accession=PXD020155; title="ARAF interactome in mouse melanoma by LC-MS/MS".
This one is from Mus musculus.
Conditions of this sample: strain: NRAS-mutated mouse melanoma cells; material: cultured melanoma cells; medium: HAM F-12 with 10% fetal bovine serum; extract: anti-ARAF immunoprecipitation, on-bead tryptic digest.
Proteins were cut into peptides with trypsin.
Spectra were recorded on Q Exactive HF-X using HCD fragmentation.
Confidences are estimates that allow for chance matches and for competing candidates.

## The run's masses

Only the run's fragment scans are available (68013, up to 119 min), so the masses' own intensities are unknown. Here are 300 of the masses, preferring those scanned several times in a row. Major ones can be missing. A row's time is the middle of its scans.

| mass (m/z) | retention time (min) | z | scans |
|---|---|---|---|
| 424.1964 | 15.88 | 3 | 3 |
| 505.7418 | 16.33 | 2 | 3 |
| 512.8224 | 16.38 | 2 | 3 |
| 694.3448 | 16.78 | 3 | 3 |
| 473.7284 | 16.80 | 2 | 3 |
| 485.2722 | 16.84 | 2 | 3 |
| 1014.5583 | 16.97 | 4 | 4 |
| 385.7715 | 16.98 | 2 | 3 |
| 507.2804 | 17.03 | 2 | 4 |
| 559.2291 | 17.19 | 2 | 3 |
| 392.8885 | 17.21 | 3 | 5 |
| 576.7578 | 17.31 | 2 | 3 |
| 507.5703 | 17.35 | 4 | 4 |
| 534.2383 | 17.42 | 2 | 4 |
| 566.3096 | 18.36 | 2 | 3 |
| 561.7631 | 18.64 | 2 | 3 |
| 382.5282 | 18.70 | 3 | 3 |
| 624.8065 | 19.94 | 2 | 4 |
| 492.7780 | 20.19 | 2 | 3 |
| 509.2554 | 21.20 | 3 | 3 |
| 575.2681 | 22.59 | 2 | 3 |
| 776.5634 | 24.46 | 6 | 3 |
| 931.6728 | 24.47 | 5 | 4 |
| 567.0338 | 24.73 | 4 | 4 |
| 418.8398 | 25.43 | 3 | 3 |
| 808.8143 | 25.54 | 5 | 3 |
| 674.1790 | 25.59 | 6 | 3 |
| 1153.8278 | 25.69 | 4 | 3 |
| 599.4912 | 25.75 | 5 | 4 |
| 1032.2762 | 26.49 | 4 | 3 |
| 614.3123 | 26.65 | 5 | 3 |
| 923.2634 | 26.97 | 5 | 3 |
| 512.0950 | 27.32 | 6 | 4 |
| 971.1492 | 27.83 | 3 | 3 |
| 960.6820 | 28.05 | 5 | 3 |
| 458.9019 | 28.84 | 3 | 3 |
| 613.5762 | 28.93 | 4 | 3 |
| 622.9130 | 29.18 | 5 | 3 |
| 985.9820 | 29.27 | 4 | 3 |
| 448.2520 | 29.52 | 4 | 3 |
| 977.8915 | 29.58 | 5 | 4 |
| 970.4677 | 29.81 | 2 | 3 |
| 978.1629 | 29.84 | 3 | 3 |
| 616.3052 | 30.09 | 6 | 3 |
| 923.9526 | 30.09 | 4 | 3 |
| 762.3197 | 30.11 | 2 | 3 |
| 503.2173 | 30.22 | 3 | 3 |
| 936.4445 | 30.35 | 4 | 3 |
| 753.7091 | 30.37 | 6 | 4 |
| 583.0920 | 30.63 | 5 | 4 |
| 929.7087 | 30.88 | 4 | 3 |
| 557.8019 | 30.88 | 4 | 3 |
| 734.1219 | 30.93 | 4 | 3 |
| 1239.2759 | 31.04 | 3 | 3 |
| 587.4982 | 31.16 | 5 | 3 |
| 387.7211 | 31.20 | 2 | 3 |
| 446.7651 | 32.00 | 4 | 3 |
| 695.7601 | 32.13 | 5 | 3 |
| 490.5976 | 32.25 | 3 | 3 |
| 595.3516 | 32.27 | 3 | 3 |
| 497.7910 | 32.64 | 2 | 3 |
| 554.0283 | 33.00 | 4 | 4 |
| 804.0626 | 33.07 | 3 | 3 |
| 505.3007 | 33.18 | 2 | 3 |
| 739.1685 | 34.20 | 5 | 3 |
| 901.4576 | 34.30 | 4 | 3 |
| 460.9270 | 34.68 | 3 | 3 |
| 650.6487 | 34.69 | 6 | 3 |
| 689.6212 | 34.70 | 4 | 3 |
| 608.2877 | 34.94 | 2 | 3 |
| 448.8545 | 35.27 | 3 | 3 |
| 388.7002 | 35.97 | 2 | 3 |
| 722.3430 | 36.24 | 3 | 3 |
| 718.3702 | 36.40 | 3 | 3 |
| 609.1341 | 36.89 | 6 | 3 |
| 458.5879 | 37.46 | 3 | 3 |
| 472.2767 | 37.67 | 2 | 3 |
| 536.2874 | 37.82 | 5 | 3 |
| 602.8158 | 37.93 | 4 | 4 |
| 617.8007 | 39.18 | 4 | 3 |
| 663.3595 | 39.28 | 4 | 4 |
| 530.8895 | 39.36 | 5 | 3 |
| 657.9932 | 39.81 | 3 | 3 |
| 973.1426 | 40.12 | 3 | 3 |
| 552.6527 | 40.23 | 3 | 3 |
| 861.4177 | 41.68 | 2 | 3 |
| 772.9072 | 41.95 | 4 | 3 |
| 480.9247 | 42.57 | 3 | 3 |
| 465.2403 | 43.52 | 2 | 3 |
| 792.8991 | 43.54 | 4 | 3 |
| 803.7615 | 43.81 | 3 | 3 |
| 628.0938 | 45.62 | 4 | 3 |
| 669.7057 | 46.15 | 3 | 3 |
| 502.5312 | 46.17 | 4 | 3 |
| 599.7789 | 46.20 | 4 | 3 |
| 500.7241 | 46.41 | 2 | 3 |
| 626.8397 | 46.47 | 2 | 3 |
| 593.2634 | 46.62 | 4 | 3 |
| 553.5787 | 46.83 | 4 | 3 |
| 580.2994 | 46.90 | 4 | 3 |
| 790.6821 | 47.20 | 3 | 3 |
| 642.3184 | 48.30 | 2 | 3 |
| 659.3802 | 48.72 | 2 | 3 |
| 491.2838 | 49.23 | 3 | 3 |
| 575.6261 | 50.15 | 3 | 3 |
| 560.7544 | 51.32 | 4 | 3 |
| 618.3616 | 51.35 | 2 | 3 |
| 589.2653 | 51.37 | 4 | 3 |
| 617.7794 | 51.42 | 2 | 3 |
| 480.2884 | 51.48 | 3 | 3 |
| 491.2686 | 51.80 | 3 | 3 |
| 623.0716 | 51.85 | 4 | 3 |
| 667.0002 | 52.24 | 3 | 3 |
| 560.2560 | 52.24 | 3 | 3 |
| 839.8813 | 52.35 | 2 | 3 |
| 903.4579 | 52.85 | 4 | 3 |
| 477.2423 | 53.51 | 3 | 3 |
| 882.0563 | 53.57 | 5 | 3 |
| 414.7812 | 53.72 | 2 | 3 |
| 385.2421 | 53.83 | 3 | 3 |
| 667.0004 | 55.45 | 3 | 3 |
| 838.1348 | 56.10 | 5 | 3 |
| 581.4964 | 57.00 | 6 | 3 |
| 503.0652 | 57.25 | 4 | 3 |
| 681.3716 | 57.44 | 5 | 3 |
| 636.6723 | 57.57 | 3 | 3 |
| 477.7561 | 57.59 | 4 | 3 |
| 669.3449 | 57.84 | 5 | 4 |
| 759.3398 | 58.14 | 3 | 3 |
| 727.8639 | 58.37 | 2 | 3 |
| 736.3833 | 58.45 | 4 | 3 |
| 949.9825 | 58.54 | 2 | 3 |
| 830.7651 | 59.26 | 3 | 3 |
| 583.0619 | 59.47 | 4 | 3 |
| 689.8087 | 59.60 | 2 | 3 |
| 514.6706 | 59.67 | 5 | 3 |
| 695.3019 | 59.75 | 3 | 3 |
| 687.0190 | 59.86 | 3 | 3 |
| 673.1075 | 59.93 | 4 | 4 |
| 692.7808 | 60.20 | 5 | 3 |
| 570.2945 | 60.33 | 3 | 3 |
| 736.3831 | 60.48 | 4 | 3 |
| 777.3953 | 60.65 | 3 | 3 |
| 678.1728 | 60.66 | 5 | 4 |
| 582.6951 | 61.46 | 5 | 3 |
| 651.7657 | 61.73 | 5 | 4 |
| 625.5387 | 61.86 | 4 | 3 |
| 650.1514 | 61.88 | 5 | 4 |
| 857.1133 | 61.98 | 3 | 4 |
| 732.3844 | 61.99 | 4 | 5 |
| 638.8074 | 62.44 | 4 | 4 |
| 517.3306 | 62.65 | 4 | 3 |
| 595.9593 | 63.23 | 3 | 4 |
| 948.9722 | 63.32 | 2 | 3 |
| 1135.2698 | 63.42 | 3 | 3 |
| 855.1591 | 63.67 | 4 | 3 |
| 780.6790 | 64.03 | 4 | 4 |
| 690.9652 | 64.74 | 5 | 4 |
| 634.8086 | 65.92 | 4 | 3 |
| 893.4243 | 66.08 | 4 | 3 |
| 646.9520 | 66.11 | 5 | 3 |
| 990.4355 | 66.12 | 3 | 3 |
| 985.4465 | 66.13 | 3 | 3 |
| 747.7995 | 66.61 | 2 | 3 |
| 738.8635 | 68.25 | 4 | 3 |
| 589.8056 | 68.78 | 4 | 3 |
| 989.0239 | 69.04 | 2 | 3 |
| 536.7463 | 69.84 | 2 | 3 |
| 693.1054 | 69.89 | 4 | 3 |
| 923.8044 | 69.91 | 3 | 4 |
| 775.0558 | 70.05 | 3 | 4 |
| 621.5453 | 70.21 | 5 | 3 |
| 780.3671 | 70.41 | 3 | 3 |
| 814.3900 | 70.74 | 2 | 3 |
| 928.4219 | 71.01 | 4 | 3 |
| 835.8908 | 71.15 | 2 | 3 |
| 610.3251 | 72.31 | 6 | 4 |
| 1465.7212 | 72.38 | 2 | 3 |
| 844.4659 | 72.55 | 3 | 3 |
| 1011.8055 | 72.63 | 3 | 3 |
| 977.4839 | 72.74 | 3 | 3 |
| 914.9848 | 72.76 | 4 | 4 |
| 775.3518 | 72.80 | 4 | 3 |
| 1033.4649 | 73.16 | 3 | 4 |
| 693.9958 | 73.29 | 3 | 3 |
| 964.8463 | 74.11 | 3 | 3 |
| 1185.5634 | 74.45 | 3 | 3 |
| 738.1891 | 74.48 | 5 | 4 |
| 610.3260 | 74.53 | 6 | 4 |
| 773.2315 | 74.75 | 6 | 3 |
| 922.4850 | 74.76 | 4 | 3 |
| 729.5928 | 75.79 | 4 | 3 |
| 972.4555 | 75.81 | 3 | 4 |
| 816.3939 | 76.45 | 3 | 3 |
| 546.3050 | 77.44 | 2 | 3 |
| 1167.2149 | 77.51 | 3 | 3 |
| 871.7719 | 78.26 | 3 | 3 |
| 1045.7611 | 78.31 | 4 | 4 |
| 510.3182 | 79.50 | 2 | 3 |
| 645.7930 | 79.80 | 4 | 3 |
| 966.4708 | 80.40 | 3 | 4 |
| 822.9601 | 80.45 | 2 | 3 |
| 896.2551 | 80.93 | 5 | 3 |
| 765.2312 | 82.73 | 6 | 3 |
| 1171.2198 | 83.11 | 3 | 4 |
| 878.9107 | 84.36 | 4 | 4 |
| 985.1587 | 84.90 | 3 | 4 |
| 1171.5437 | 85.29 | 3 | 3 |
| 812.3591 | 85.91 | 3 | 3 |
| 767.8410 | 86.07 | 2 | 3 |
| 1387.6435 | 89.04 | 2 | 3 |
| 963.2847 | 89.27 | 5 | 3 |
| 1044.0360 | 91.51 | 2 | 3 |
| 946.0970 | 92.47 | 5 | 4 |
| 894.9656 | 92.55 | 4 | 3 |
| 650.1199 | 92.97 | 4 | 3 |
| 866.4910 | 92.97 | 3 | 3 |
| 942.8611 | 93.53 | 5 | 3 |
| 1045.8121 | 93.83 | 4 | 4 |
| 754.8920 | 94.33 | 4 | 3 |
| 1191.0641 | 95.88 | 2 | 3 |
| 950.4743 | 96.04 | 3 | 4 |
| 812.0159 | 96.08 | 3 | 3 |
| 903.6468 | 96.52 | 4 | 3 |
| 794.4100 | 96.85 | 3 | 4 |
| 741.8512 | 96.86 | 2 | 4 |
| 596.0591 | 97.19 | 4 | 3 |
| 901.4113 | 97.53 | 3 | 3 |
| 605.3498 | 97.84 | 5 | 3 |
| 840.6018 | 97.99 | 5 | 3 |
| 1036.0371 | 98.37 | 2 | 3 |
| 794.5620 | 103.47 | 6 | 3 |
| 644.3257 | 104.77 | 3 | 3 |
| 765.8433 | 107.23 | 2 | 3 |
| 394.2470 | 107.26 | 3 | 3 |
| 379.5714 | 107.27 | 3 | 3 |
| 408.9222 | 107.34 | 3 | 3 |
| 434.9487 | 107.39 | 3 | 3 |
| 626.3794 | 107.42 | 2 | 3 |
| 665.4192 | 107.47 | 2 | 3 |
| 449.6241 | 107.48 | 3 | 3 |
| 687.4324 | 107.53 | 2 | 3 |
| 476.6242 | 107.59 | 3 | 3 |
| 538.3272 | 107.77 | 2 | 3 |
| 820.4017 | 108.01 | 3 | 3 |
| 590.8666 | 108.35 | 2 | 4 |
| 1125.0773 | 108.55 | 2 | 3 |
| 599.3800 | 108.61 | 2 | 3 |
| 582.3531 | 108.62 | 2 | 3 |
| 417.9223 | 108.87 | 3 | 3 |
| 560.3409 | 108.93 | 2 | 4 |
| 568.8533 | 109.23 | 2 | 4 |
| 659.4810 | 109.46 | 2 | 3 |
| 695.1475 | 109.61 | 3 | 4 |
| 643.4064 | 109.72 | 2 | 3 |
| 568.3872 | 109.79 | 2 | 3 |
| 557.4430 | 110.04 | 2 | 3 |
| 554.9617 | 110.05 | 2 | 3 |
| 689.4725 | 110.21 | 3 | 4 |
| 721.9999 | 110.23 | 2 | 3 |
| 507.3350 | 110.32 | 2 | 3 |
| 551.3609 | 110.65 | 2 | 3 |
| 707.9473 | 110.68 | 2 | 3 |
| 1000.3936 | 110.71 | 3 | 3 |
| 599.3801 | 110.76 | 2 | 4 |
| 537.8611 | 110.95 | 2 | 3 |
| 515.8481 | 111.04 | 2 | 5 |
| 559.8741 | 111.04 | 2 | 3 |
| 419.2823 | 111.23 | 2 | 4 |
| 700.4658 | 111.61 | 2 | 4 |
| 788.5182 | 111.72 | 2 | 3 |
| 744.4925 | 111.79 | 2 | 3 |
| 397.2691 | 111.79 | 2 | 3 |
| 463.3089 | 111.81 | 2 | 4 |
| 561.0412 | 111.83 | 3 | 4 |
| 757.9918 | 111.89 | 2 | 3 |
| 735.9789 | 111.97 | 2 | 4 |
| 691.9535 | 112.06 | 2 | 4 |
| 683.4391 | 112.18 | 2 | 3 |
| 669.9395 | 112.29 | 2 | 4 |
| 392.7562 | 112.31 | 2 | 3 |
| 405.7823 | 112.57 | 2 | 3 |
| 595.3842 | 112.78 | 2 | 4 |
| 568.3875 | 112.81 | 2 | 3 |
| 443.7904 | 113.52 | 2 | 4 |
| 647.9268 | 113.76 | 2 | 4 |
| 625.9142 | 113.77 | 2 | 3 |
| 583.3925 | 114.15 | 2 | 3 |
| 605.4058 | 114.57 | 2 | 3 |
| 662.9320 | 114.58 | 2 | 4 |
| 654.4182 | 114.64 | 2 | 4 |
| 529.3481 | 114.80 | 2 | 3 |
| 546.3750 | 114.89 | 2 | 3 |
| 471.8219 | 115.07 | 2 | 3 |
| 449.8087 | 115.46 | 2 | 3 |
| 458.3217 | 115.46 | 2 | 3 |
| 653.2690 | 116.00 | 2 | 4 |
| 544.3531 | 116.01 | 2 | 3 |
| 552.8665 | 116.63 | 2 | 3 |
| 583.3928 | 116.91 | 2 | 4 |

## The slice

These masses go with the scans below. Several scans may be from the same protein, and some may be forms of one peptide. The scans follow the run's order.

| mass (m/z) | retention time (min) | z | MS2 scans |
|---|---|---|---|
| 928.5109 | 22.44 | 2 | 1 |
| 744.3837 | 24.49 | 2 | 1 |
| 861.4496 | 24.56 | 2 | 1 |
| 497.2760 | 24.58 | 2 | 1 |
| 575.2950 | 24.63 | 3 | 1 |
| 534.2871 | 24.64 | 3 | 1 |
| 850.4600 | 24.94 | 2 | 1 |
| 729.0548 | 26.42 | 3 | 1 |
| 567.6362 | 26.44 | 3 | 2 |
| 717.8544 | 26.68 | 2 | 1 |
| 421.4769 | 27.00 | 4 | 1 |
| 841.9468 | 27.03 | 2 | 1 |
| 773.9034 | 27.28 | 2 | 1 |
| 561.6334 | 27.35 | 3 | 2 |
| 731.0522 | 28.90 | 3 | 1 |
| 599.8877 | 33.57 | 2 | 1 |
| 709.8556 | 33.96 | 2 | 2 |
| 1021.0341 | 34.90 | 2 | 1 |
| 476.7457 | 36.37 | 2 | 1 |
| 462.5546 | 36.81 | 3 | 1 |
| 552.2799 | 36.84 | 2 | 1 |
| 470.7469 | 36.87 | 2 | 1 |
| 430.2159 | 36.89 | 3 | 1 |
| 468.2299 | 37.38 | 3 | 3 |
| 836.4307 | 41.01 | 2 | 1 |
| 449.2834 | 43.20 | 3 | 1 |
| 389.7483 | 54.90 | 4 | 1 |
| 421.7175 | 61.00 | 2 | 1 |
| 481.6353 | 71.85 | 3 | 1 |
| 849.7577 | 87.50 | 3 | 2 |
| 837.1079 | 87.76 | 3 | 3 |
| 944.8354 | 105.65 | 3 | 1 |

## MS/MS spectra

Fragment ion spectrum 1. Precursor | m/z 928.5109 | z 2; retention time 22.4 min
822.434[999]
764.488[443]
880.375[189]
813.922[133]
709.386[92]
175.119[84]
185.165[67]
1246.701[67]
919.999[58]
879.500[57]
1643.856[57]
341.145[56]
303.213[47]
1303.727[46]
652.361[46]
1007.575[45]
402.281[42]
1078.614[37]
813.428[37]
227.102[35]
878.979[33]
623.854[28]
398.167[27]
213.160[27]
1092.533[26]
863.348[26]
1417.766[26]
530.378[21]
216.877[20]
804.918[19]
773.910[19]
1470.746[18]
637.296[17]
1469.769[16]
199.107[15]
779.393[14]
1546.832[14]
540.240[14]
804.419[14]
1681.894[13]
Candidate sequences:
  VIPENGPAAQDPHKVKR [secure]
Source protein: 2-oxoglutarate dehydrogenase complex component E1 (Ogdh, Q60597)
Explained peaks:
  175.119 y1
  185.165 a2
  199.107 internal-PE-CO
  213.160 b2
  227.102 internal-PE
  303.213 y2
  341.145 internal-PEN
  398.167 internal-PENG
  402.281 y3
  530.378 y4
  623.854 y11^2+
  652.361 y12^2+
  709.386 y13^2+
  764.488 y6
  773.910 y14^2+
  813.428 y15-H2O^2+
  813.922 y15-NH3^2+
  822.434 y15^2+
  878.979 y16^2+
  919.999 precursor-NH3^2+
  1007.575 y8
  1078.614 y9
  1092.533 b11
  1246.701 y11
  1303.727 y12
  1417.766 y13
  1643.856 y15
  1681.894 b16

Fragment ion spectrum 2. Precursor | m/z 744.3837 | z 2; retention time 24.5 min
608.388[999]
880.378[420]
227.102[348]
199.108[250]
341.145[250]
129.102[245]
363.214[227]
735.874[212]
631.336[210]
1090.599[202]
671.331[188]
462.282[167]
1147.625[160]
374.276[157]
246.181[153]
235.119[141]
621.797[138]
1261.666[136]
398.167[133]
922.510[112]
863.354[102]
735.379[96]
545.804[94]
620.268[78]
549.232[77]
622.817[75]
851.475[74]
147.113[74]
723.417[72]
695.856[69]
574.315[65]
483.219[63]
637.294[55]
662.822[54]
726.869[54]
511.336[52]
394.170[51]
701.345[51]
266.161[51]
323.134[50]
Candidate sequences:
  PENGPAAQDPHKVK [secure]
Source protein: 2-oxoglutarate dehydrogenase complex component E1 (Ogdh, Q60597)
Explained peaks:
  129.102 y1-H2O
  147.113 y1
  199.108 a2
  227.102 b2
  235.119 internal-PH
  246.181 y2
  266.161 internal-HK
  323.134 b3-H2O
  341.145 b3
  363.214 internal-PHK
  374.276 y3
  398.167 b4
  462.282 internal-PHKV
  483.219 internal-PAAQD
  511.336 y4
  545.804 y10^2+
  549.232 b6-NH3
  574.315 y11^2+
  608.388 y5
  620.268 b7-NH3
  621.797 b12^2+
  622.817 y12-NH3^2+
  631.336 y12^2+
  637.294 b7
  662.822 b13-NH3^2+
  671.331 b13^2+
  695.856 y13^2+
  723.417 y6
  735.379 precursor-H2O^2+
  735.874 precursor-NH3^2+
  851.475 y7
  863.354 b9-NH3
  880.378 b9
  922.510 y8
  1090.599 y10
  1147.625 y11
  1261.666 y12

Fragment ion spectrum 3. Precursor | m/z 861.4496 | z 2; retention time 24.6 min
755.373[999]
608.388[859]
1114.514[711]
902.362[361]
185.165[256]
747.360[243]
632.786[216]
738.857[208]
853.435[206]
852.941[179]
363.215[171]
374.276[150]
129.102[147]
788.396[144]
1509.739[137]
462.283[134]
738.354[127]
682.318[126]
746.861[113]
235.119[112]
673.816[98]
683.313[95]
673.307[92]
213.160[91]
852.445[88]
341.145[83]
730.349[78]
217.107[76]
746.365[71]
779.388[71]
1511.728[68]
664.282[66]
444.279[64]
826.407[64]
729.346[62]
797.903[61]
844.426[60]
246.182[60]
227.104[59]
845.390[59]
Candidate sequences:
  VIPENGPAAQDPHKVK and a sodium ion in place of a proton (+21.982 Da), position not fixed by the fragments [uncertain]
Source protein: 2-oxoglutarate dehydrogenase complex component E1 (Ogdh, Q60597), if the peptide is right
Explained peaks:
  129.102 y1-H2O
  185.165 a2
  213.160 b2
  227.104 internal-PE
  235.119 internal-PH
  246.182 y2
  341.145 internal-PEN
  363.215 internal-PHK
  374.276 y3
  462.283 internal-PHKV
  608.388 y5
  730.349 b14-NH3^2+
  738.857 b14^2+
  746.365 y14-H2O^2+
  746.861 y14-NH3^2+
  755.373 y14^2+
  779.388 b15-H2O^2+
  788.396 b15^2+
  852.445 precursor-H2O^2+
  852.941 precursor-NH3^2+
  1114.514 b11
  1509.739 y14

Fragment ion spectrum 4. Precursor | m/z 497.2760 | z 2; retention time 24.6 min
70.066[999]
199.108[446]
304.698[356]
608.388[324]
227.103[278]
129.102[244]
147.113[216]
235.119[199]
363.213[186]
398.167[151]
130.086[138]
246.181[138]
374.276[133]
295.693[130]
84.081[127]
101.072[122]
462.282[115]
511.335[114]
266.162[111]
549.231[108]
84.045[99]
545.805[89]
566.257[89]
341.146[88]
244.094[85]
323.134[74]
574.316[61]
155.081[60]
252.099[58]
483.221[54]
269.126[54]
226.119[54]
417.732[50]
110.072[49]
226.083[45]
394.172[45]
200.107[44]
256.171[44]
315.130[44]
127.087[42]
Against scan 2, this peptide measures about 494.22 Da lighter. Shared peaks include scan 2's y1, y2, y3, y4 and y5.
Candidate sequences:
  AAQDPHKVK [secure]
Source protein: 2-oxoglutarate dehydrogenase complex component E1 (Ogdh, Q60597)
Explained peaks:
  70.066 imm P
  84.045 imm Q-NH3
  84.081 imm K-NH3
  101.072 imm Q
  110.072 imm H
  129.102 y1-H2O
  130.086 y1-NH3
  147.113 y1
  235.119 internal-PH
  244.094 internal-QD
  246.181 y2
  256.171 y4^2+
  266.162 internal-HK
  304.698 y5^2+
  315.130 internal-AQD
  341.146 internal-QDP
  363.213 internal-PHK
  374.276 y3
  462.282 internal-PHKV
  483.221 b5
  511.335 y4
  608.388 y5

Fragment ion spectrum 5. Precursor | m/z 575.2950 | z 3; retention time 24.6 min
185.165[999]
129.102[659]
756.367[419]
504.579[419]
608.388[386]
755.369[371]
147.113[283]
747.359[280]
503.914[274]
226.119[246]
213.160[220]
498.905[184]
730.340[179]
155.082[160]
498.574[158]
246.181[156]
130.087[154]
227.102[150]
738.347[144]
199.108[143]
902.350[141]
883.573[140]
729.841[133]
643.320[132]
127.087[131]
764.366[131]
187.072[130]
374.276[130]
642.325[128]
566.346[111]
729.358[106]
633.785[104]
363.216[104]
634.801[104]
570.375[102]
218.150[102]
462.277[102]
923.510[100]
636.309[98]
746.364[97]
Candidate sequences:
  VIPENGPAAQDPHKVK, carrying an aluminium ion in place of three protons (+23.958 Da) at an undetermined site [uncertain]
Source protein: 2-oxoglutarate dehydrogenase complex component E1 (Ogdh, Q60597), if the peptide is right
Explained peaks:
  127.087 internal-GP-CO
  129.102 y1-H2O
  130.087 y1-NH3
  147.113 y1
  155.082 internal-GP
  185.165 a2
  199.108 internal-PE-CO
  213.160 b2
  226.119 internal-GPA
  227.102 internal-PE
  246.181 y2
  363.216 internal-PHK
  374.276 y3
  504.579 y14^3+
  608.388 y5
  634.801 y12-NH3^2+
  643.320 y12^2+
  729.358 y6-H2O
  730.340 y6-NH3
  756.367 y14^2+

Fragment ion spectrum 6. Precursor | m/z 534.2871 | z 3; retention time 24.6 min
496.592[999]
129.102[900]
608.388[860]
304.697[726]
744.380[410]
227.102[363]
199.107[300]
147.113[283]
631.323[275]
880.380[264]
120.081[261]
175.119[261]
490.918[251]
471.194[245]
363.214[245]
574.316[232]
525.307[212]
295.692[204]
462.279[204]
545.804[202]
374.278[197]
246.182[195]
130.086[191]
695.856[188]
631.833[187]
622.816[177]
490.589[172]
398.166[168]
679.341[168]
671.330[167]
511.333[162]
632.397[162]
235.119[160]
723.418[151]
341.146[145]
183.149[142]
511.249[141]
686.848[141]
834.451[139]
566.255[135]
Relative to scan 2, the neutral mass is about 113.09 Da heavier. The peaks in common include that scan's y2, y3, y4, y5, y6, y10^2+, y11^2+ and y13^2+. Shifted by that mass: that scan's b4 to 511.249 (b5 here).
Candidate sequences:
  IPENGPAAQDPHKVK [secure]
Source protein: 2-oxoglutarate dehydrogenase complex component E1 (Ogdh, Q60597)
Explained peaks:
  129.102 y1-H2O
  130.086 y1-NH3
  147.113 y1
  183.149 a2
  199.107 internal-PE-CO
  227.102 internal-PE
  235.119 internal-PH
  246.182 y2
  304.697 y5^2+
  341.146 internal-PEN
  363.214 internal-PHK
  374.278 y3
  398.166 internal-PENG
  496.592 y14^3+
  511.249 b5
  511.333 y4
  545.804 y10^2+
  566.255 internal-PENGPA
  574.316 y11^2+
  608.388 y5
  622.816 y12-NH3^2+
  679.341 b7
  686.848 y13-H2O^2+
  695.856 y13^2+
  723.418 y6
  744.380 y14^2+
  834.451 y7-NH3

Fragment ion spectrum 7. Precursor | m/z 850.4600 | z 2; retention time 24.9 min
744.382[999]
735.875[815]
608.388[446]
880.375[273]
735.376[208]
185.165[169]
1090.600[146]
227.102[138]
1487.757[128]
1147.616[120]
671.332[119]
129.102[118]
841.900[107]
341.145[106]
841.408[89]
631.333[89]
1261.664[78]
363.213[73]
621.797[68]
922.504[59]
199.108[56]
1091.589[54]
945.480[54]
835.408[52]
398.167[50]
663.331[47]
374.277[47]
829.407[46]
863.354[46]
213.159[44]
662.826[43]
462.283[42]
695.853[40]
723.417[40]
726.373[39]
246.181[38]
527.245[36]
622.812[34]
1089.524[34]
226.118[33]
Against scan 6, this peptide measures about 99.07 Da heavier. The peaks in common include scan 6's y2, y3, y5, y6, y13^2+ and y14^2+.
Candidate sequences:
  VIPENGPAAQDPHKVK [secure]
Source protein: 2-oxoglutarate dehydrogenase complex component E1 (Ogdh, Q60597)
Explained peaks:
  129.102 y1-H2O
  185.165 a2
  199.108 internal-PE-CO
  213.159 b2
  226.118 internal-GPA
  227.102 internal-PE
  246.181 y2
  341.145 internal-PEN
  363.213 internal-PHK
  374.277 y3
  398.167 internal-PENG
  462.283 internal-PHKV
  608.388 y5
  622.812 y12-NH3^2+
  631.333 y12^2+
  695.853 y13^2+
  723.417 y6
  735.376 y14-H2O^2+
  735.875 y14-NH3^2+
  744.382 y14^2+
  922.504 y8
  1090.600 y10
  1147.616 y11
  1261.664 y12
  1487.757 y14

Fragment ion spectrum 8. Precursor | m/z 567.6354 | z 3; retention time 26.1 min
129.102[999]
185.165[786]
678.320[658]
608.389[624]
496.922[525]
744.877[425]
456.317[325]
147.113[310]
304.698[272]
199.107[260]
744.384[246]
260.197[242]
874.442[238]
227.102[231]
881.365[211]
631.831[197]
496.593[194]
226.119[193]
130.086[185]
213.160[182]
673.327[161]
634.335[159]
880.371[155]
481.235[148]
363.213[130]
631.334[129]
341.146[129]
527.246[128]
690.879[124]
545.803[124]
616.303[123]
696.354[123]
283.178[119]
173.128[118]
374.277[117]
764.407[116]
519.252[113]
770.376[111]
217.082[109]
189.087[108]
Relative to scan 7, this peptide measures about 0.98 Da heavier. Shared peaks include that scan's b2, y3 and y5. Shifted by that mass, divided by the ion's charge: that scan's y12^2+ to 631.831, y13^2+ to 696.354, y14^2+ to 744.877.
Candidate sequences:
  VIPEN[Deamidated]GPAAQDPHKVK [probable]
Source protein: 2-oxoglutarate dehydrogenase complex component E1 (Ogdh, Q60597)
Explained peaks:
  129.102 y1-H2O
  130.086 y1-NH3
  147.113 y1
  185.165 a2
  213.160 b2
  226.119 internal-GPA
  304.698 y5^2+
  341.146 internal-QDP
  363.213 internal-PHK
  374.277 y3
  496.922 y14^3+
  545.803 y10^2+
  608.389 y5
  631.831 y12^2+
  696.354 y13^2+
  744.877 y14^2+

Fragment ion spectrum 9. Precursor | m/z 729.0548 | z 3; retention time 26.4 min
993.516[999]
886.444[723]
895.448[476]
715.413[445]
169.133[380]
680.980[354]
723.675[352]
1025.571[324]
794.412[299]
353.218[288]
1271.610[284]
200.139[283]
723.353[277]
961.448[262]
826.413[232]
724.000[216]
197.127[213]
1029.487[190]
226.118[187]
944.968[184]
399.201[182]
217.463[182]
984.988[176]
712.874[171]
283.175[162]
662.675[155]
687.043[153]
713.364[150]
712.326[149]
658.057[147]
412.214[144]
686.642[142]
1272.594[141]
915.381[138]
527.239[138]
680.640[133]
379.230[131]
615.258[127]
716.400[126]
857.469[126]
Candidate sequences:
  AKPVW[Oxidation]YAGRDPAAAPATGNKK [uncertain]
Source protein: 2-oxoglutarate dehydrogenase complex component E1 (Ogdh, Q60597), if the peptide is right
Explained peaks:
  169.133 internal-PV-CO
  197.127 internal-PV
  200.139 b2
  379.230 b4-NH3
  399.201 internal-PVW[Oxidation]
  662.675 y19^3+
  712.874 y15^2+
  715.413 y7
  794.412 y16^2+
  857.469 y9
  886.444 y17-H2O^2+
  895.448 y17^2+
  944.968 y18^2+
  984.988 y19-NH3^2+
  993.516 y19^2+
  1025.571 y11

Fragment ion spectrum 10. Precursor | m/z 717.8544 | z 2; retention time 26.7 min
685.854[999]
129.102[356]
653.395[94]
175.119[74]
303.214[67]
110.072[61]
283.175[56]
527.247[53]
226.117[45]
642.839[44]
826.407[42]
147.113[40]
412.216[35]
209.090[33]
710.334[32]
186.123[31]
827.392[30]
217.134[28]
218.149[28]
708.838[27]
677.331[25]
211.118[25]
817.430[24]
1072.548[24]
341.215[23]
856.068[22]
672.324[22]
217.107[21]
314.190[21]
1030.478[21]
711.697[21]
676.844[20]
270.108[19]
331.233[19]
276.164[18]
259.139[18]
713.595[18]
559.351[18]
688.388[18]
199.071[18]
Candidate sequences:
  ARNM[Oxidation]EEEVAITR [probable]
Source protein: 2-oxoglutarate dehydrogenase complex component E1 (Ogdh, Q60597)
Explained peaks:
  175.119 y1
  211.118 b2-NH3
  259.139 y2-NH3
  276.164 y2
  314.190 a3
  559.351 y5
  688.388 y6
  708.838 precursor-H2O^2+
  817.430 y7

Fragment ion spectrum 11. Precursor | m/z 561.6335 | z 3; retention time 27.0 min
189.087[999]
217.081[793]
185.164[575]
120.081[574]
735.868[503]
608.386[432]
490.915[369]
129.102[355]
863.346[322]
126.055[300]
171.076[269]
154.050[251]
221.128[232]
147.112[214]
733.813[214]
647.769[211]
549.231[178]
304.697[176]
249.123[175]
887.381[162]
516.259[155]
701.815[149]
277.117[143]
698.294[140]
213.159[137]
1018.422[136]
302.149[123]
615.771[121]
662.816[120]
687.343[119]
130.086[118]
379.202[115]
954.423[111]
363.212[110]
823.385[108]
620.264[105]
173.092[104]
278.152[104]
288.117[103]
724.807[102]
Candidate sequences:
  VIPEN[Ammonia-loss]GPAAQDPHKVK [outside chance]
  VIPENGPAAQ[Ammonia-loss]DPHKVK [outside chance]
Source protein: 2-oxoglutarate dehydrogenase complex component E1 (Ogdh, Q60597), if the peptide is right
Explained peaks (best match):
  129.102 y1-H2O
  130.086 y1-NH3
  147.112 y1
  185.164 a2
  213.159 b2
  304.697 y5^2+
  363.212 internal-PHK
  490.915 y14^3+
  549.231 internal-PEN[Ammonia-loss]GPA
  608.386 y5
  687.343 y13^2+
  735.868 y14^2+

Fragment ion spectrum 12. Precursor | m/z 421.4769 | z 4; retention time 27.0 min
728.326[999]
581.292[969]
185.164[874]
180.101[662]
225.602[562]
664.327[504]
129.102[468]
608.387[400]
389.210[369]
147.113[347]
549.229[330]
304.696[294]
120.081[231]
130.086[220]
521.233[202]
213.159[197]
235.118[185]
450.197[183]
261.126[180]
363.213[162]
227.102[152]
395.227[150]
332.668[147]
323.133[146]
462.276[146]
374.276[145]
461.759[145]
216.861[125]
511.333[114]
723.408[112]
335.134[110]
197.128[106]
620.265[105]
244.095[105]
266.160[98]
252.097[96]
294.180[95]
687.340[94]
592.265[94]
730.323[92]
Relative to scan 7, the neutral mass is about 17.03 Da lighter. Recurring here: that scan's b2, y3, y5 and y6. Shifted by that mass, divided by the ion's charge: scan 7's y13^2+ to 687.340.
Candidate sequences:
  VIPEN[Ammonia-loss]GPAAQDPHKVK [favoured]
Source protein: 2-oxoglutarate dehydrogenase complex component E1 (Ogdh, Q60597), if the peptide is right
Explained peaks:
  129.102 y1-H2O
  130.086 y1-NH3
  147.113 y1
  185.164 a2
  213.159 b2
  252.097 internal-N[Ammonia-loss]GP
  304.696 y5^2+
  323.133 internal-N[Ammonia-loss]GPA
  363.213 internal-PHK
  374.276 y3
  461.759 y8^2+
  511.333 y4
  549.229 internal-PEN[Ammonia-loss]GPA
  608.387 y5
  687.340 y13^2+
  723.408 y6

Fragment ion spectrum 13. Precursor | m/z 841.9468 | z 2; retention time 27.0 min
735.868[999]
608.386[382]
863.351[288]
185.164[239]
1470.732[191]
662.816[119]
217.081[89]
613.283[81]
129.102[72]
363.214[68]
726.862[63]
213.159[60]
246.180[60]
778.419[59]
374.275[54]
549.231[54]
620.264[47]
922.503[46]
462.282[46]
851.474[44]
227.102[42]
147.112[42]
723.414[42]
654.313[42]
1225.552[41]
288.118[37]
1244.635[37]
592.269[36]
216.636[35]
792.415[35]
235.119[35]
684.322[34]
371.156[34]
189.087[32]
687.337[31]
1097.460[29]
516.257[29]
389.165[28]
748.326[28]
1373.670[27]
Compared with scan 7, the neutral mass is about 17.03 Da lighter. Shared peaks include scan 7's b2, y2, y3, y5, y6 and y8. Moved by the same mass, divided by the ion's charge: that scan's y12 to 1244.635, y13^2+ to 687.337, y14 to 1470.732, y14^2+ to 735.868.
Candidate sequences:
  VIPEN[Ammonia-loss]GPAAQDPHKVK [favoured]
Source protein: 2-oxoglutarate dehydrogenase complex component E1 (Ogdh, Q60597), if the peptide is right
Explained peaks:
  129.102 y1-H2O
  147.112 y1
  185.164 a2
  213.159 b2
  227.102 internal-PE
  235.119 internal-PH
  246.180 y2
  363.214 internal-PHK
  374.275 y3
  462.282 internal-PHKV
  549.231 internal-PEN[Ammonia-loss]GPA
  608.386 y5
  687.337 y13^2+
  723.414 y6
  726.862 y14-H2O^2+
  735.868 y14^2+
  792.415 y15^2+
  851.474 y7
  922.503 y8
  1244.635 y12
  1373.670 y13
  1470.732 y14

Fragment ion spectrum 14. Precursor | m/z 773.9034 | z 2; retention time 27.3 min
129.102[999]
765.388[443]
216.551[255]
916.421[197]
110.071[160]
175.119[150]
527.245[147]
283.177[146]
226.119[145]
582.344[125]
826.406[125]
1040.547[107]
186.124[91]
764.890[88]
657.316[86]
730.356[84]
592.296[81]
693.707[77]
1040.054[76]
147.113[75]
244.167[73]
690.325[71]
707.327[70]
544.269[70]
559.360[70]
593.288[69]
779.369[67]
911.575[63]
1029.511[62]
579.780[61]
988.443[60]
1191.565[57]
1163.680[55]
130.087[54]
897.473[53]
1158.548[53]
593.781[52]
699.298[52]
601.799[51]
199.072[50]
Candidate sequences:
  KARNMEEEVAITR [secure]
Source protein: 2-oxoglutarate dehydrogenase complex component E1 (Ogdh, Q60597)
Explained peaks:
  175.119 y1
  544.269 b9^2+
  559.360 y5
  579.780 b10^2+
  730.356 b6
  764.890 precursor-H2O^2+
  765.388 precursor-NH3^2+
  988.443 b8
  1158.548 b10
  1191.565 y10

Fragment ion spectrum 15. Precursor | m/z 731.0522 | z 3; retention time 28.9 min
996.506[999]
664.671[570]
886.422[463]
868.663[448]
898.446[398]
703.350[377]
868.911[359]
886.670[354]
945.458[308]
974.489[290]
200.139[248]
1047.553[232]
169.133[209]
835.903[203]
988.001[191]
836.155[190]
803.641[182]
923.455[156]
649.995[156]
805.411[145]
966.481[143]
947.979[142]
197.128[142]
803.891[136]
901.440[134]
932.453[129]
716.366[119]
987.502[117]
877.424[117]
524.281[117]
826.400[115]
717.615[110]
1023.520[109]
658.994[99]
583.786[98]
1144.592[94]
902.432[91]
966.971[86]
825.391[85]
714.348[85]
Candidate sequences: no confident match

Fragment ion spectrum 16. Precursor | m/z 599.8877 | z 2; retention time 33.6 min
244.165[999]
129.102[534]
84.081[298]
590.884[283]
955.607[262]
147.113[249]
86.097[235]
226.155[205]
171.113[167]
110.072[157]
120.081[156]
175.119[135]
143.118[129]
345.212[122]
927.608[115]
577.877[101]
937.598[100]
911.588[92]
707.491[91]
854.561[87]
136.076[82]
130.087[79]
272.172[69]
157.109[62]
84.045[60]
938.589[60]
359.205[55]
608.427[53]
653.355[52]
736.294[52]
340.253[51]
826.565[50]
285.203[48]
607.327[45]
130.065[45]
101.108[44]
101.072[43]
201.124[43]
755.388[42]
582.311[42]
Candidate sequences:
  RKPLIVFTPK [secure]
Source protein: 2-oxoglutarate dehydrogenase complex component E1 (Ogdh, Q60597)
Explained peaks:
  84.081 imm K-NH3
  86.097 imm L/I
  101.108 imm K
  120.081 imm F
  129.102 y1-H2O
  130.087 y1-NH3
  147.113 y1
  226.155 y2-H2O
  244.165 y2
  285.203 b2
  345.212 y3
  590.884 precursor-H2O^2+
  608.427 b5
  707.491 b6
  826.565 a7
  854.561 b7
  927.608 a8
  937.598 b8-H2O
  938.589 b8-NH3
  955.607 b8

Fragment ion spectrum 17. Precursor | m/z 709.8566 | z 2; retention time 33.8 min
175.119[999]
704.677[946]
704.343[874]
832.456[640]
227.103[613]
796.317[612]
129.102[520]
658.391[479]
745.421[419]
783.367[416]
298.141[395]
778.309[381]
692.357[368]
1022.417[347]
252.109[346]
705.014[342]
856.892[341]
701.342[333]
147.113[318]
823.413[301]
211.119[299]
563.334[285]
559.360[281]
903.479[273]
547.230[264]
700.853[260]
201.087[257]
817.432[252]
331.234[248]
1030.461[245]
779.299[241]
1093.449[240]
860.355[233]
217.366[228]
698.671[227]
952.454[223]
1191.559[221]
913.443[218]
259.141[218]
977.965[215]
Against scan 10, the neutral mass is about 16.00 Da lighter. Recurring here: scan 10's y1, y5 and y7.
Candidate sequences:
  ARNMEEEVAITR [probable]
Source protein: 2-oxoglutarate dehydrogenase complex component E1 (Ogdh, Q60597)
Explained peaks:
  175.119 y1
  211.119 b2-NH3
  259.141 y2-NH3
  559.360 y5
  700.853 precursor-H2O^2+
  701.342 precursor-NH3^2+
  817.432 y7
  860.355 b7
  1030.461 b9
  1191.559 y10
Likely also present: NHPGSDTSPEAEASSGGGGVALK, 3+, precursor 709.00. Ions: y1 147.113, b2 252.109, y3 331.234, y8 658.391, y9 745.421, b8 796.317, y10 832.456, b10 1022.417, b11 1093.449

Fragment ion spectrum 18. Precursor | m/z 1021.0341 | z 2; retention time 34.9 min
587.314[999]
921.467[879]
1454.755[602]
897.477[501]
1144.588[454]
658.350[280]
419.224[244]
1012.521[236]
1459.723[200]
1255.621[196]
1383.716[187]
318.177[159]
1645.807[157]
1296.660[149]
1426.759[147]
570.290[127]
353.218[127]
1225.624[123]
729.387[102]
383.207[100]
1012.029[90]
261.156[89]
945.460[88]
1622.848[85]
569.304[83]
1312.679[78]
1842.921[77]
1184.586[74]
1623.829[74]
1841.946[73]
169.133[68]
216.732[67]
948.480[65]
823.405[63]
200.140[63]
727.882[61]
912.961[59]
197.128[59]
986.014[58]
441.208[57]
Candidate sequences:
  AKPVWYAGRDPAAAPATGNK [secure]
Source protein: 2-oxoglutarate dehydrogenase complex component E1 (Ogdh, Q60597)
Explained peaks:
  169.133 internal-PV-CO
  197.128 internal-PV
  200.140 b2
  261.156 y2
  318.177 y3
  383.207 internal-PVW
  419.224 y4
  441.208 internal-PATGN
  569.304 y6-H2O
  570.290 y6-NH3
  587.314 y6
  658.350 y7
  727.882 b14^2+
  729.387 y8
  823.405 y16^2+
  897.477 y10
  912.961 y18-NH3^2+
  921.467 y18^2+
  1012.029 precursor-H2O^2+
  1144.588 b10
  1225.624 y13
  1296.660 y14
  1312.679 b12
  1383.716 b13
  1426.759 a14
  1454.755 b14
  1459.723 y15
  1622.848 b16
  1645.807 y16
  1841.946 y18

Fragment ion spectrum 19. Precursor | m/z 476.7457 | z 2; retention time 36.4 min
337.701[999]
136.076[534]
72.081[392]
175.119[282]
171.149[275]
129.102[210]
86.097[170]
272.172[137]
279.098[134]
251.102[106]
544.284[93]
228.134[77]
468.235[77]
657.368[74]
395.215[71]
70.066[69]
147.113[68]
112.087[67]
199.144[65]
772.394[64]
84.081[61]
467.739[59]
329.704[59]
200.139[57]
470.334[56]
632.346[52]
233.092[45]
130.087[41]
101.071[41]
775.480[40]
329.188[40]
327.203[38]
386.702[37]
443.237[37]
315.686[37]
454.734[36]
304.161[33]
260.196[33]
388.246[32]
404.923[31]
Candidate sequences:
  YDLTRER [probable]
Source protein: 2-oxoglutarate dehydrogenase complex component E1 (Ogdh, Q60597)
Explained peaks:
  86.097 imm L/I
  112.087 imm R-NH3
  136.076 imm Y
  175.119 y1
  251.102 a2
  279.098 b2
  304.161 y2
  329.188 y5-NH3^2+
  337.701 y5^2+
  386.702 y6-NH3^2+
  395.215 y6^2+
  443.237 y3-NH3
  467.739 precursor-H2O^2+
  468.235 precursor-NH3^2+
  544.284 y4-NH3
  657.368 y5-NH3
  772.394 y6-NH3

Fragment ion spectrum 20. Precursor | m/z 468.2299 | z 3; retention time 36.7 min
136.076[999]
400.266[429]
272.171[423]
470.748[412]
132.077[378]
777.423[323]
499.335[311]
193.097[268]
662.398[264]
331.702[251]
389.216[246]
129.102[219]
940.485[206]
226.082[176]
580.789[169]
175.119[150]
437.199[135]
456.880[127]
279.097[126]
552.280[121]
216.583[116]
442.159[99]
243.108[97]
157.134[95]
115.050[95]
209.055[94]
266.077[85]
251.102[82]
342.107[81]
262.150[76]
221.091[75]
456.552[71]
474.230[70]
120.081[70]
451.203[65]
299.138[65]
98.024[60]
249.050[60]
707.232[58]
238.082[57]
Candidate sequences:
  NQGYYDYVKPR [secure]
Source protein: 2-oxoglutarate dehydrogenase complex component E1 (Ogdh, Q60597)
Explained peaks:
  136.076 imm Y
  175.119 y1
  193.097 internal-GY-CO
  221.091 internal-GY
  226.082 b2-NH3
  243.108 b2
  251.102 internal-YD-CO
  272.171 y2
  279.097 internal-YD
  331.702 y5^2+
  389.216 y6^2+
  400.266 y3
  442.159 internal-YYD
  470.748 y7^2+
  499.335 y4
  552.280 y8^2+
  580.789 y9^2+
  662.398 y5
  777.423 y6
  940.485 y7

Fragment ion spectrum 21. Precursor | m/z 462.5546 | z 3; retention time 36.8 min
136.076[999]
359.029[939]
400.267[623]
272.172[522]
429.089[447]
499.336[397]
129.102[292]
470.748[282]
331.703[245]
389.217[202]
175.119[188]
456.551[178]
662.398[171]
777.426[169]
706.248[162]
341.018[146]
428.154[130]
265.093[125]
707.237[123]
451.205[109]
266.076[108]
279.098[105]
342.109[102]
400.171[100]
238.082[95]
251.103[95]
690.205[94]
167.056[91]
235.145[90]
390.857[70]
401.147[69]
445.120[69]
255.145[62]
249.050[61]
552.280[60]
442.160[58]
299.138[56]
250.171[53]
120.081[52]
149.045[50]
Candidate sequences:
  N[Ammonia-loss]QGYYDYVKPR [uncertain]
  NQ[Ammonia-loss]GYYDYVKPR [outside chance]
Source protein: 2-oxoglutarate dehydrogenase complex component E1 (Ogdh, Q60597), if the peptide is right
Explained peaks (best match):
  136.076 imm Y
  175.119 y1
  250.171 y4^2+
  251.103 internal-YD-CO
  255.145 y2-NH3
  265.093 b3-H2O
  266.076 b3-NH3
  272.172 y2
  279.098 internal-YD
  331.703 y5^2+
  389.217 y6^2+
  400.267 y3
  428.154 b4-H2O
  442.160 internal-YYD
  456.551 precursor-H2O^3+
  470.748 y7^2+
  499.336 y4
  552.280 y8^2+
  662.398 y5
  706.248 b6-H2O
  707.237 b6-NH3
  777.426 y6

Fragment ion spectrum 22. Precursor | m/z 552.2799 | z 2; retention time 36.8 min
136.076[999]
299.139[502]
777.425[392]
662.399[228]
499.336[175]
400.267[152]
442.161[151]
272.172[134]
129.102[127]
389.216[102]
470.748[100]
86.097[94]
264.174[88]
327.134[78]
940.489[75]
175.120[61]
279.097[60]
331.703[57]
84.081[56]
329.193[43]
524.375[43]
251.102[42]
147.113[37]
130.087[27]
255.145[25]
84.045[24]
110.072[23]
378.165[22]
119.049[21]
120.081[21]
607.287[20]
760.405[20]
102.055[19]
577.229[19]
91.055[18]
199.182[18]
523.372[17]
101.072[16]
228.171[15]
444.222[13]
Compared with scan 20, this peptide measures about 299.12 Da lighter. The peaks in common include that scan's y3, y4, y5, y5^2+, y6, y6^2+, y7 and y7^2+.
Candidate sequences:
  YYDYVKPR [secure]
Source protein: 2-oxoglutarate dehydrogenase complex component E1 (Ogdh, Q60597)
Explained peaks:
  84.081 imm K-NH3
  136.076 imm Y
  175.120 y1
  228.171 internal-VK
  251.102 internal-YD-CO
  255.145 y2-NH3
  272.172 y2
  279.097 internal-YD
  299.139 a2
  327.134 b2
  331.703 y5^2+
  378.165 internal-DYV
  389.216 y6^2+
  400.267 y3
  442.161 b3
  470.748 y7^2+
  499.336 y4
  662.399 y5
  760.405 y6-NH3
  777.425 y6
  940.489 y7

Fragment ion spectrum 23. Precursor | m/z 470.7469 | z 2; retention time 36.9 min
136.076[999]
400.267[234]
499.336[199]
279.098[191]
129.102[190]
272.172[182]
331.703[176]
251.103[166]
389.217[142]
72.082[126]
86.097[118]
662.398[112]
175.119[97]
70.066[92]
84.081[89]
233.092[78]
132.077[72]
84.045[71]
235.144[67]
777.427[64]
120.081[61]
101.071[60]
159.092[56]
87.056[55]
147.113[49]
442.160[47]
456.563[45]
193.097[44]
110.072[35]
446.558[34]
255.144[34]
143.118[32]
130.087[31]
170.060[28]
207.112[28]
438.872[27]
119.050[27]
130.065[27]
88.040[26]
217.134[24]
Relative to scan 22, this peptide measures about 163.07 Da lighter. Shared peaks include that scan's y1, y2, y3, y4, y5, y5^2+, y6 and y6^2+. Shifted by that mass: that scan's b3 to 279.098 (b2 here).
Candidate sequences:
  YDYVKPR [secure]
Source protein: 2-oxoglutarate dehydrogenase complex component E1 (Ogdh, Q60597)
Explained peaks:
  70.066 imm P
  72.082 imm V
  84.081 imm K-NH3
  88.040 imm D
  136.076 imm Y
  175.119 y1
  251.103 a2
  255.144 y2-NH3
  272.172 y2
  279.098 b2
  331.703 y5^2+
  389.217 y6^2+
  400.267 y3
  442.160 b3
  499.336 y4
  662.398 y5
  777.427 y6

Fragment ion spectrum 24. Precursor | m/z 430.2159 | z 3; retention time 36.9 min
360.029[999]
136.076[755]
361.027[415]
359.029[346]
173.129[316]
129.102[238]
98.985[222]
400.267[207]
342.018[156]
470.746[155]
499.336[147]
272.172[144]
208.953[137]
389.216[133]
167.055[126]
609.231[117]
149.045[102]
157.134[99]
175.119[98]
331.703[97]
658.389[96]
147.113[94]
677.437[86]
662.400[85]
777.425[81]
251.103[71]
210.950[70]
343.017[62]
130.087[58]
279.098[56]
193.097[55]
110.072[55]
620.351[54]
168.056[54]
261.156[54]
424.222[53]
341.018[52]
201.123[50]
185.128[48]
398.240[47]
Relative to scan 20, the neutral mass is about 114.04 Da lighter. Recurring here: that scan's y2, y3, y4, y5, y5^2+, y6, y6^2+ and y7^2+.
Candidate sequences:
  QGYYDYVKPR [secure]
Source protein: 2-oxoglutarate dehydrogenase complex component E1 (Ogdh, Q60597)
Explained peaks:
  136.076 imm Y
  175.119 y1
  272.172 y2
  331.703 y5^2+
  389.216 y6^2+
  400.267 y3
  470.746 y7^2+
  499.336 y4
  609.231 b5-H2O
  662.400 y5
  777.425 y6

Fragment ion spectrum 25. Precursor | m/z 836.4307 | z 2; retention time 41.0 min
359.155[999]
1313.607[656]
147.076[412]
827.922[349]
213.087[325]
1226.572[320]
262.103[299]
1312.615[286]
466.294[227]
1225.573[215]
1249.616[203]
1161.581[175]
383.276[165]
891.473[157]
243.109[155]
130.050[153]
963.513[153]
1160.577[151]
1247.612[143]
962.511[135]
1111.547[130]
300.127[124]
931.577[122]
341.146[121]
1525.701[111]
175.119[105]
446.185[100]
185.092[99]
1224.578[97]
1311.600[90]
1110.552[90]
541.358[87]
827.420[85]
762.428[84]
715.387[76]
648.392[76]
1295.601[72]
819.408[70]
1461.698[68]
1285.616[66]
Compared with scan 20, this peptide measures about 269.18 Da heavier. Shared peaks include scan 20's b2 and y1. Moved by the same mass, divided by the ion's charge: scan 20's y2 to 541.358 (y4 here), y5 to 931.577 (y7 here), y5^2+ to 466.294 (y7^2+ here), y9^2+ to 715.387 (y11^2+ here).
Candidate sequences:
  NQGYYDYVKPRLR [probable]
Source protein: 2-oxoglutarate dehydrogenase complex component E1 (Ogdh, Q60597)
Explained peaks:
  175.119 y1
  243.109 b2
  300.127 b3
  466.294 y7^2+
  541.358 y4
  715.387 y11^2+
  827.420 precursor-H2O^2+
  827.922 precursor-NH3^2+
  931.577 y7

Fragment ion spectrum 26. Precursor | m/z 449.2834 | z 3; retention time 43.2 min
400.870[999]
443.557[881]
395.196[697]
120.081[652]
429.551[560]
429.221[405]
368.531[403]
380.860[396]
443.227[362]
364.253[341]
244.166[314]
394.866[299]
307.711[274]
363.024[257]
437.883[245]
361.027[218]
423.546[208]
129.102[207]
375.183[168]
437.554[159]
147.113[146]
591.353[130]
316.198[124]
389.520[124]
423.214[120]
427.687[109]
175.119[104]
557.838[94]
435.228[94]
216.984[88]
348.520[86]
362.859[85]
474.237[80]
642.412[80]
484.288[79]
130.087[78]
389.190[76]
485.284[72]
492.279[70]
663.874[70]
Relative to scan 16, this peptide measures about 147.07 Da heavier. The peaks in common include that scan's y1 and y2. Shifted by that mass: scan 16's y3 to 492.279 (y4 here).
Candidate sequences:
  FRKPLIVFTPK [probable]
Source protein: 2-oxoglutarate dehydrogenase complex component E1 (Ogdh, Q60597)
Explained peaks:
  120.081 imm F
  129.102 y1-H2O
  130.087 y1-NH3
  147.113 y1
  244.166 y2
  492.279 y4
  591.353 y5
  642.412 b5

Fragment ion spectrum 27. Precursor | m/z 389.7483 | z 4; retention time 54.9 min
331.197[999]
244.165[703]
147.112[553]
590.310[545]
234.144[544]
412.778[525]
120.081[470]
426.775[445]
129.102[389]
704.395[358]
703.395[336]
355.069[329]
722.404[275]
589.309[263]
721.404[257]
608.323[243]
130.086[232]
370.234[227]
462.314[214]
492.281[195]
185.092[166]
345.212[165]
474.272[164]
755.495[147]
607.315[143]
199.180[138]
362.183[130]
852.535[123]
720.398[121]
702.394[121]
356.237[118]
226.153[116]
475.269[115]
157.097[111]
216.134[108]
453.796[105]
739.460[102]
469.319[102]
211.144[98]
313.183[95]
Against scan 26, this peptide measures about 210.14 Da heavier. Shared peaks include scan 26's y1, y2 and y4. Shifted by that mass: that scan's b5 to 852.535 (b7 here).
Candidate sequences:
  LPFRKPLIVFTPK [secure]
Source protein: 2-oxoglutarate dehydrogenase complex component E1 (Ogdh, Q60597)
Explained peaks:
  120.081 imm F
  129.102 y1-H2O
  130.086 y1-NH3
  147.112 y1
  211.144 b2
  226.153 y2-H2O
  244.165 y2
  345.212 y3
  370.234 b6^2+
  426.775 b7^2+
  474.272 y4-H2O
  492.281 y4
  739.460 b6
  852.535 b7

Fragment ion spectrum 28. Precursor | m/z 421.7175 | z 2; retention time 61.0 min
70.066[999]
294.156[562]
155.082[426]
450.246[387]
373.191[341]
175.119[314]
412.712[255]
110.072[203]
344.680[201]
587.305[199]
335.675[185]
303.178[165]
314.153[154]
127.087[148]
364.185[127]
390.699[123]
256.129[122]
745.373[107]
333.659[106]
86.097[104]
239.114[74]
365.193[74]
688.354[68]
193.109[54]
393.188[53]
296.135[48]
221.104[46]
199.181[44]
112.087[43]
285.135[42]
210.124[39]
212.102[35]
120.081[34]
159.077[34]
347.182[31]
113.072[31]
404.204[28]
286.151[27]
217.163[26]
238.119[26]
Candidate sequences:
  PGTHFQR [secure]
Source protein: 2-oxoglutarate dehydrogenase complex component E1 (Ogdh, Q60597)
Explained peaks:
  70.066 imm P
  110.072 imm H
  112.087 imm R-NH3
  120.081 imm F
  127.087 a2
  155.082 b2
  159.077 internal-GT
  175.119 y1
  221.104 internal-TH-H2O
  238.119 b3-H2O
  239.114 internal-TH
  256.129 b3
  285.135 internal-HF
  286.151 y2-NH3
  294.156 y4^2+
  296.135 internal-GTH
  303.178 y2
  335.675 y5-H2O^2+
  344.680 y5^2+
  364.185 y6-H2O^2+
  365.193 a4
  373.191 y6^2+
  393.188 b4
  412.712 precursor-H2O^2+
  450.246 y3
  587.305 y4
  688.354 y5
  745.373 y6

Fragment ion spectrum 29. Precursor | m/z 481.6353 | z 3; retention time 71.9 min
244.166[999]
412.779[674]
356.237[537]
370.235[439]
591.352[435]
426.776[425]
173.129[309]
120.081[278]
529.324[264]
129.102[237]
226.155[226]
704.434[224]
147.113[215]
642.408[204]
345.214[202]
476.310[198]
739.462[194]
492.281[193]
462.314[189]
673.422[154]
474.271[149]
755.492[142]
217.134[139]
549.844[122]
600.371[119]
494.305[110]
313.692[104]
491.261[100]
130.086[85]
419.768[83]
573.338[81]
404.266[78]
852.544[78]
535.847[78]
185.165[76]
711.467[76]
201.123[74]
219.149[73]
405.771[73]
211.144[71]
Against scan 26, the neutral mass is about 97.06 Da heavier. Recurring here: scan 26's y1, y2, y4 and y5. Moved by the same mass: that scan's b5 to 739.462 (b6 here).
Candidate sequences:
  PFRKPLIVFTPK [secure]
Source protein: 2-oxoglutarate dehydrogenase complex component E1 (Ogdh, Q60597)
Explained peaks:
  120.081 imm F
  129.102 y1-H2O
  130.086 y1-NH3
  147.113 y1
  211.144 internal-PL
  217.134 a2
  226.155 y2-H2O
  244.166 y2
  313.692 b5^2+
  345.214 y3
  370.235 b6^2+
  426.776 b7^2+
  474.271 y4-H2O
  476.310 b8^2+
  492.281 y4
  529.324 b4
  549.844 b9^2+
  573.338 y5-H2O
  591.352 y5
  600.371 b10^2+
  673.422 y11^2+
  704.434 y6
  711.467 a6
  739.462 b6
  852.544 b7

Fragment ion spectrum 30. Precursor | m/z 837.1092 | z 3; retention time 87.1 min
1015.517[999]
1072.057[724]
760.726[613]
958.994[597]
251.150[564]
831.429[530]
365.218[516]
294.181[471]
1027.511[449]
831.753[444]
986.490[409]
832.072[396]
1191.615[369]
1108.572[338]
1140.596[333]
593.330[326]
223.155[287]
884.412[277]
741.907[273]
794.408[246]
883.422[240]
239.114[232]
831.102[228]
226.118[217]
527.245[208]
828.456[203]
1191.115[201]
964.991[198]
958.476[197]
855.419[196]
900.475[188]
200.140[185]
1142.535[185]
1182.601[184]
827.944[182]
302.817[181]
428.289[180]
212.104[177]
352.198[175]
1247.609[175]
Candidate sequences:
  KTHLTELQRFLDTAFDLDAFK [secure]
Source protein: 2-oxoglutarate dehydrogenase complex component E1 (Ogdh, Q60597)
Explained peaks:
  223.155 internal-HL-CO
  239.114 internal-TH
  251.150 internal-HL
  294.181 y2
  352.198 internal-THL
  365.218 y3
  593.330 y5
  741.907 b12^2+
  760.726 y19^3+
  794.408 y20^3+
  827.944 b14^2+
  831.102 precursor-H2O^3+
  831.429 precursor-NH3^3+
  855.419 y7
  900.475 y15^2+
  958.994 b16^2+
  964.991 y16^2+
  1015.517 y17^2+
  1027.511 y9
  1072.057 y18^2+
  1108.572 b19^2+
  1140.596 y19^2+
  1142.535 y10
  1182.601 y20-NH3^2+
  1191.115 y20^2+
  1191.615 y20^2+ M+1

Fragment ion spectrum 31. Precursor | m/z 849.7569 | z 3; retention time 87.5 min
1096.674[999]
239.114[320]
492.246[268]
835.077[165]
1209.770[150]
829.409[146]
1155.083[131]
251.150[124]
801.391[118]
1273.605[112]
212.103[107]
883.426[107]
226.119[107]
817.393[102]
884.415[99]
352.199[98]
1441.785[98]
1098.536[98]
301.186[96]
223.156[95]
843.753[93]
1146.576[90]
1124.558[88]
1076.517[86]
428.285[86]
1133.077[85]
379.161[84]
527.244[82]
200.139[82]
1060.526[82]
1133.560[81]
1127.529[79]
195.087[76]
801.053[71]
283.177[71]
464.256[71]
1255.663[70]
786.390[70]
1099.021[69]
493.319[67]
Candidate sequences:
  THLTELQRFLDTAFDLDAFKK with a calcium ion in place of two protons (+37.947 Da) (unlocalised) [uncertain]
Source protein: 2-oxoglutarate dehydrogenase complex component E1 (Ogdh, Q60597), if the peptide is right
Explained peaks:
  239.114 b2
  352.199 b3
  493.319 y4
  843.753 precursor-H2O^3+
  1098.536 y18^2+
  1146.576 y19-NH3^2+
  1155.083 y19^2+

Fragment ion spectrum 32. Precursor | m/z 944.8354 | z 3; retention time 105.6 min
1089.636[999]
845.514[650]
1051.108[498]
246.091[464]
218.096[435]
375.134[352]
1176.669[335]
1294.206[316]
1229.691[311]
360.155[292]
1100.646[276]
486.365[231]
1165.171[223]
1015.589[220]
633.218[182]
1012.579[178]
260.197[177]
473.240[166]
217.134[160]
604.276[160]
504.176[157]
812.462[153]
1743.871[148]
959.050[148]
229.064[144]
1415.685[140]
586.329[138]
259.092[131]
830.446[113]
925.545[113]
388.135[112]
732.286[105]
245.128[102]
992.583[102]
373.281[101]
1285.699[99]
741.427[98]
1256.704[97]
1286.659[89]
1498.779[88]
Candidate sequences:
  NMEEEVAITRIEQLSPFPFDLLLK [secure]
Source protein: 2-oxoglutarate dehydrogenase complex component E1 (Ogdh, Q60597)
Explained peaks:
  217.134 internal-PF-CO
  218.096 a2
  229.064 b2-NH3
  245.128 internal-PF
  246.091 b2
  259.092 internal-EE
  260.197 y2
  360.155 internal-PFD
  373.281 y3
  375.134 b3
  388.135 internal-EEE
  473.240 internal-PFDL
  486.365 y4
  504.176 b4
  604.276 internal-PFPFD
  633.218 b5
  732.286 b6
  845.514 y7
  959.050 y16^2+
  992.583 y8
  1015.589 y17^2+
  1051.108 y18^2+
  1089.636 y9
  1100.646 y19^2+
  1165.171 y20^2+
  1176.669 y10
  1229.691 y21^2+
  1285.699 y22-NH3^2+
  1294.206 y22^2+
  1415.685 b12
  1743.871 b15

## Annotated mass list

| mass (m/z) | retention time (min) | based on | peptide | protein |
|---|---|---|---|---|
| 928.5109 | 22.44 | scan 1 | VIPENGPAAQDPHKVKR | Ogdh |
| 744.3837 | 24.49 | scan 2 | PENGPAAQDPHKVK | Ogdh |
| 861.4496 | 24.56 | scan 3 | VIPENGPAAQDPHKVK and a sodium ion in place of a proton (+21.982 Da), position not fixed by the fragments (only a guess) | Ogdh, if the peptide is right |
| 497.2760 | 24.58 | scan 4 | AAQDPHKVK | Ogdh |
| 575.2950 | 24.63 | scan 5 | VIPENGPAAQDPHKVK + an aluminium ion in place of three protons (+23.958 Da) (site open) (only a guess) | Ogdh, if the peptide is right |
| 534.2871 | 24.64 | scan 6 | IPENGPAAQDPHKVK | Ogdh |
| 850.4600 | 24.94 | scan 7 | VIPENGPAAQDPHKVK | Ogdh |
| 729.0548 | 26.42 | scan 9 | AKPVW[Oxidation]YAGRDPAAAPATGNKK (only a guess) | Ogdh, if the peptide is right |
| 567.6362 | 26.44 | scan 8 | VIPEN[Deamidated]GPAAQDPHKVK | Ogdh |
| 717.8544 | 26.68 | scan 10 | ARNM[Oxidation]EEEVAITR | Ogdh |
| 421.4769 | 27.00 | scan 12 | VIPEN[Ammonia-loss]GPAAQDPHKVK (uncertain) | Ogdh, if the peptide is right |
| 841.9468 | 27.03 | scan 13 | VIPEN[Ammonia-loss]GPAAQDPHKVK (uncertain) | Ogdh, if the peptide is right |
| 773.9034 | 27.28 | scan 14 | KARNMEEEVAITR | Ogdh |
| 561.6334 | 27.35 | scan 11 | VIPEN[Ammonia-loss]GPAAQDPHKVK (only a guess) | Ogdh, if the peptide is right |
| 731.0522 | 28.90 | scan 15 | not assigned | - |
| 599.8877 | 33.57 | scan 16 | RKPLIVFTPK | Ogdh |
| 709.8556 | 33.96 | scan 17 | ARNMEEEVAITR | Ogdh |
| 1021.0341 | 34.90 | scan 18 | AKPVWYAGRDPAAAPATGNK | Ogdh |
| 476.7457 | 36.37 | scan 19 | YDLTRER | Ogdh |
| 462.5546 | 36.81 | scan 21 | N[Ammonia-loss]QGYYDYVKPR (only a guess) | Ogdh, if the peptide is right |
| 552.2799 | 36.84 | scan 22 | YYDYVKPR | Ogdh |
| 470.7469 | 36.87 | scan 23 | YDYVKPR | Ogdh |
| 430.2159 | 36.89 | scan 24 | QGYYDYVKPR | Ogdh |
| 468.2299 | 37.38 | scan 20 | NQGYYDYVKPR | Ogdh |
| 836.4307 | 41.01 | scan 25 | NQGYYDYVKPRLR | Ogdh |
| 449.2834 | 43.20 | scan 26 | FRKPLIVFTPK | Ogdh |
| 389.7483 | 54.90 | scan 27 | LPFRKPLIVFTPK | Ogdh |
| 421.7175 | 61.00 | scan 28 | PGTHFQR | Ogdh |
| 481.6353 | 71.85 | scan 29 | PFRKPLIVFTPK | Ogdh |
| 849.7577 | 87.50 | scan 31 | THLTELQRFLDTAFDLDAFKK + a calcium ion in place of two protons (+37.947 Da) (site open) (only a guess) | Ogdh, if the peptide is right |
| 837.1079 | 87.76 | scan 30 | KTHLTELQRFLDTAFDLDAFK | Ogdh |
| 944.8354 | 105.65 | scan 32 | NMEEEVAITRIEQLSPFPFDLLLK | Ogdh |

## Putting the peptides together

- Scans 1, 2, 4, 6, 7, 8, 10, 14, 16, 17, 18, 19, 20, 22, 23, 24, 25, 26, 27, 28, 29, 30 and 32: 21 peptides of 2-oxoglutarate dehydrogenase complex component E1 (Ogdh, Q60597). These scans cover residues 848-860, 877-900, 910-943, 962-974 and 980-1020 of its 1023 residues. Scans 3, 5, 9, 11, 12, 13, 21 and 31 may belong here too.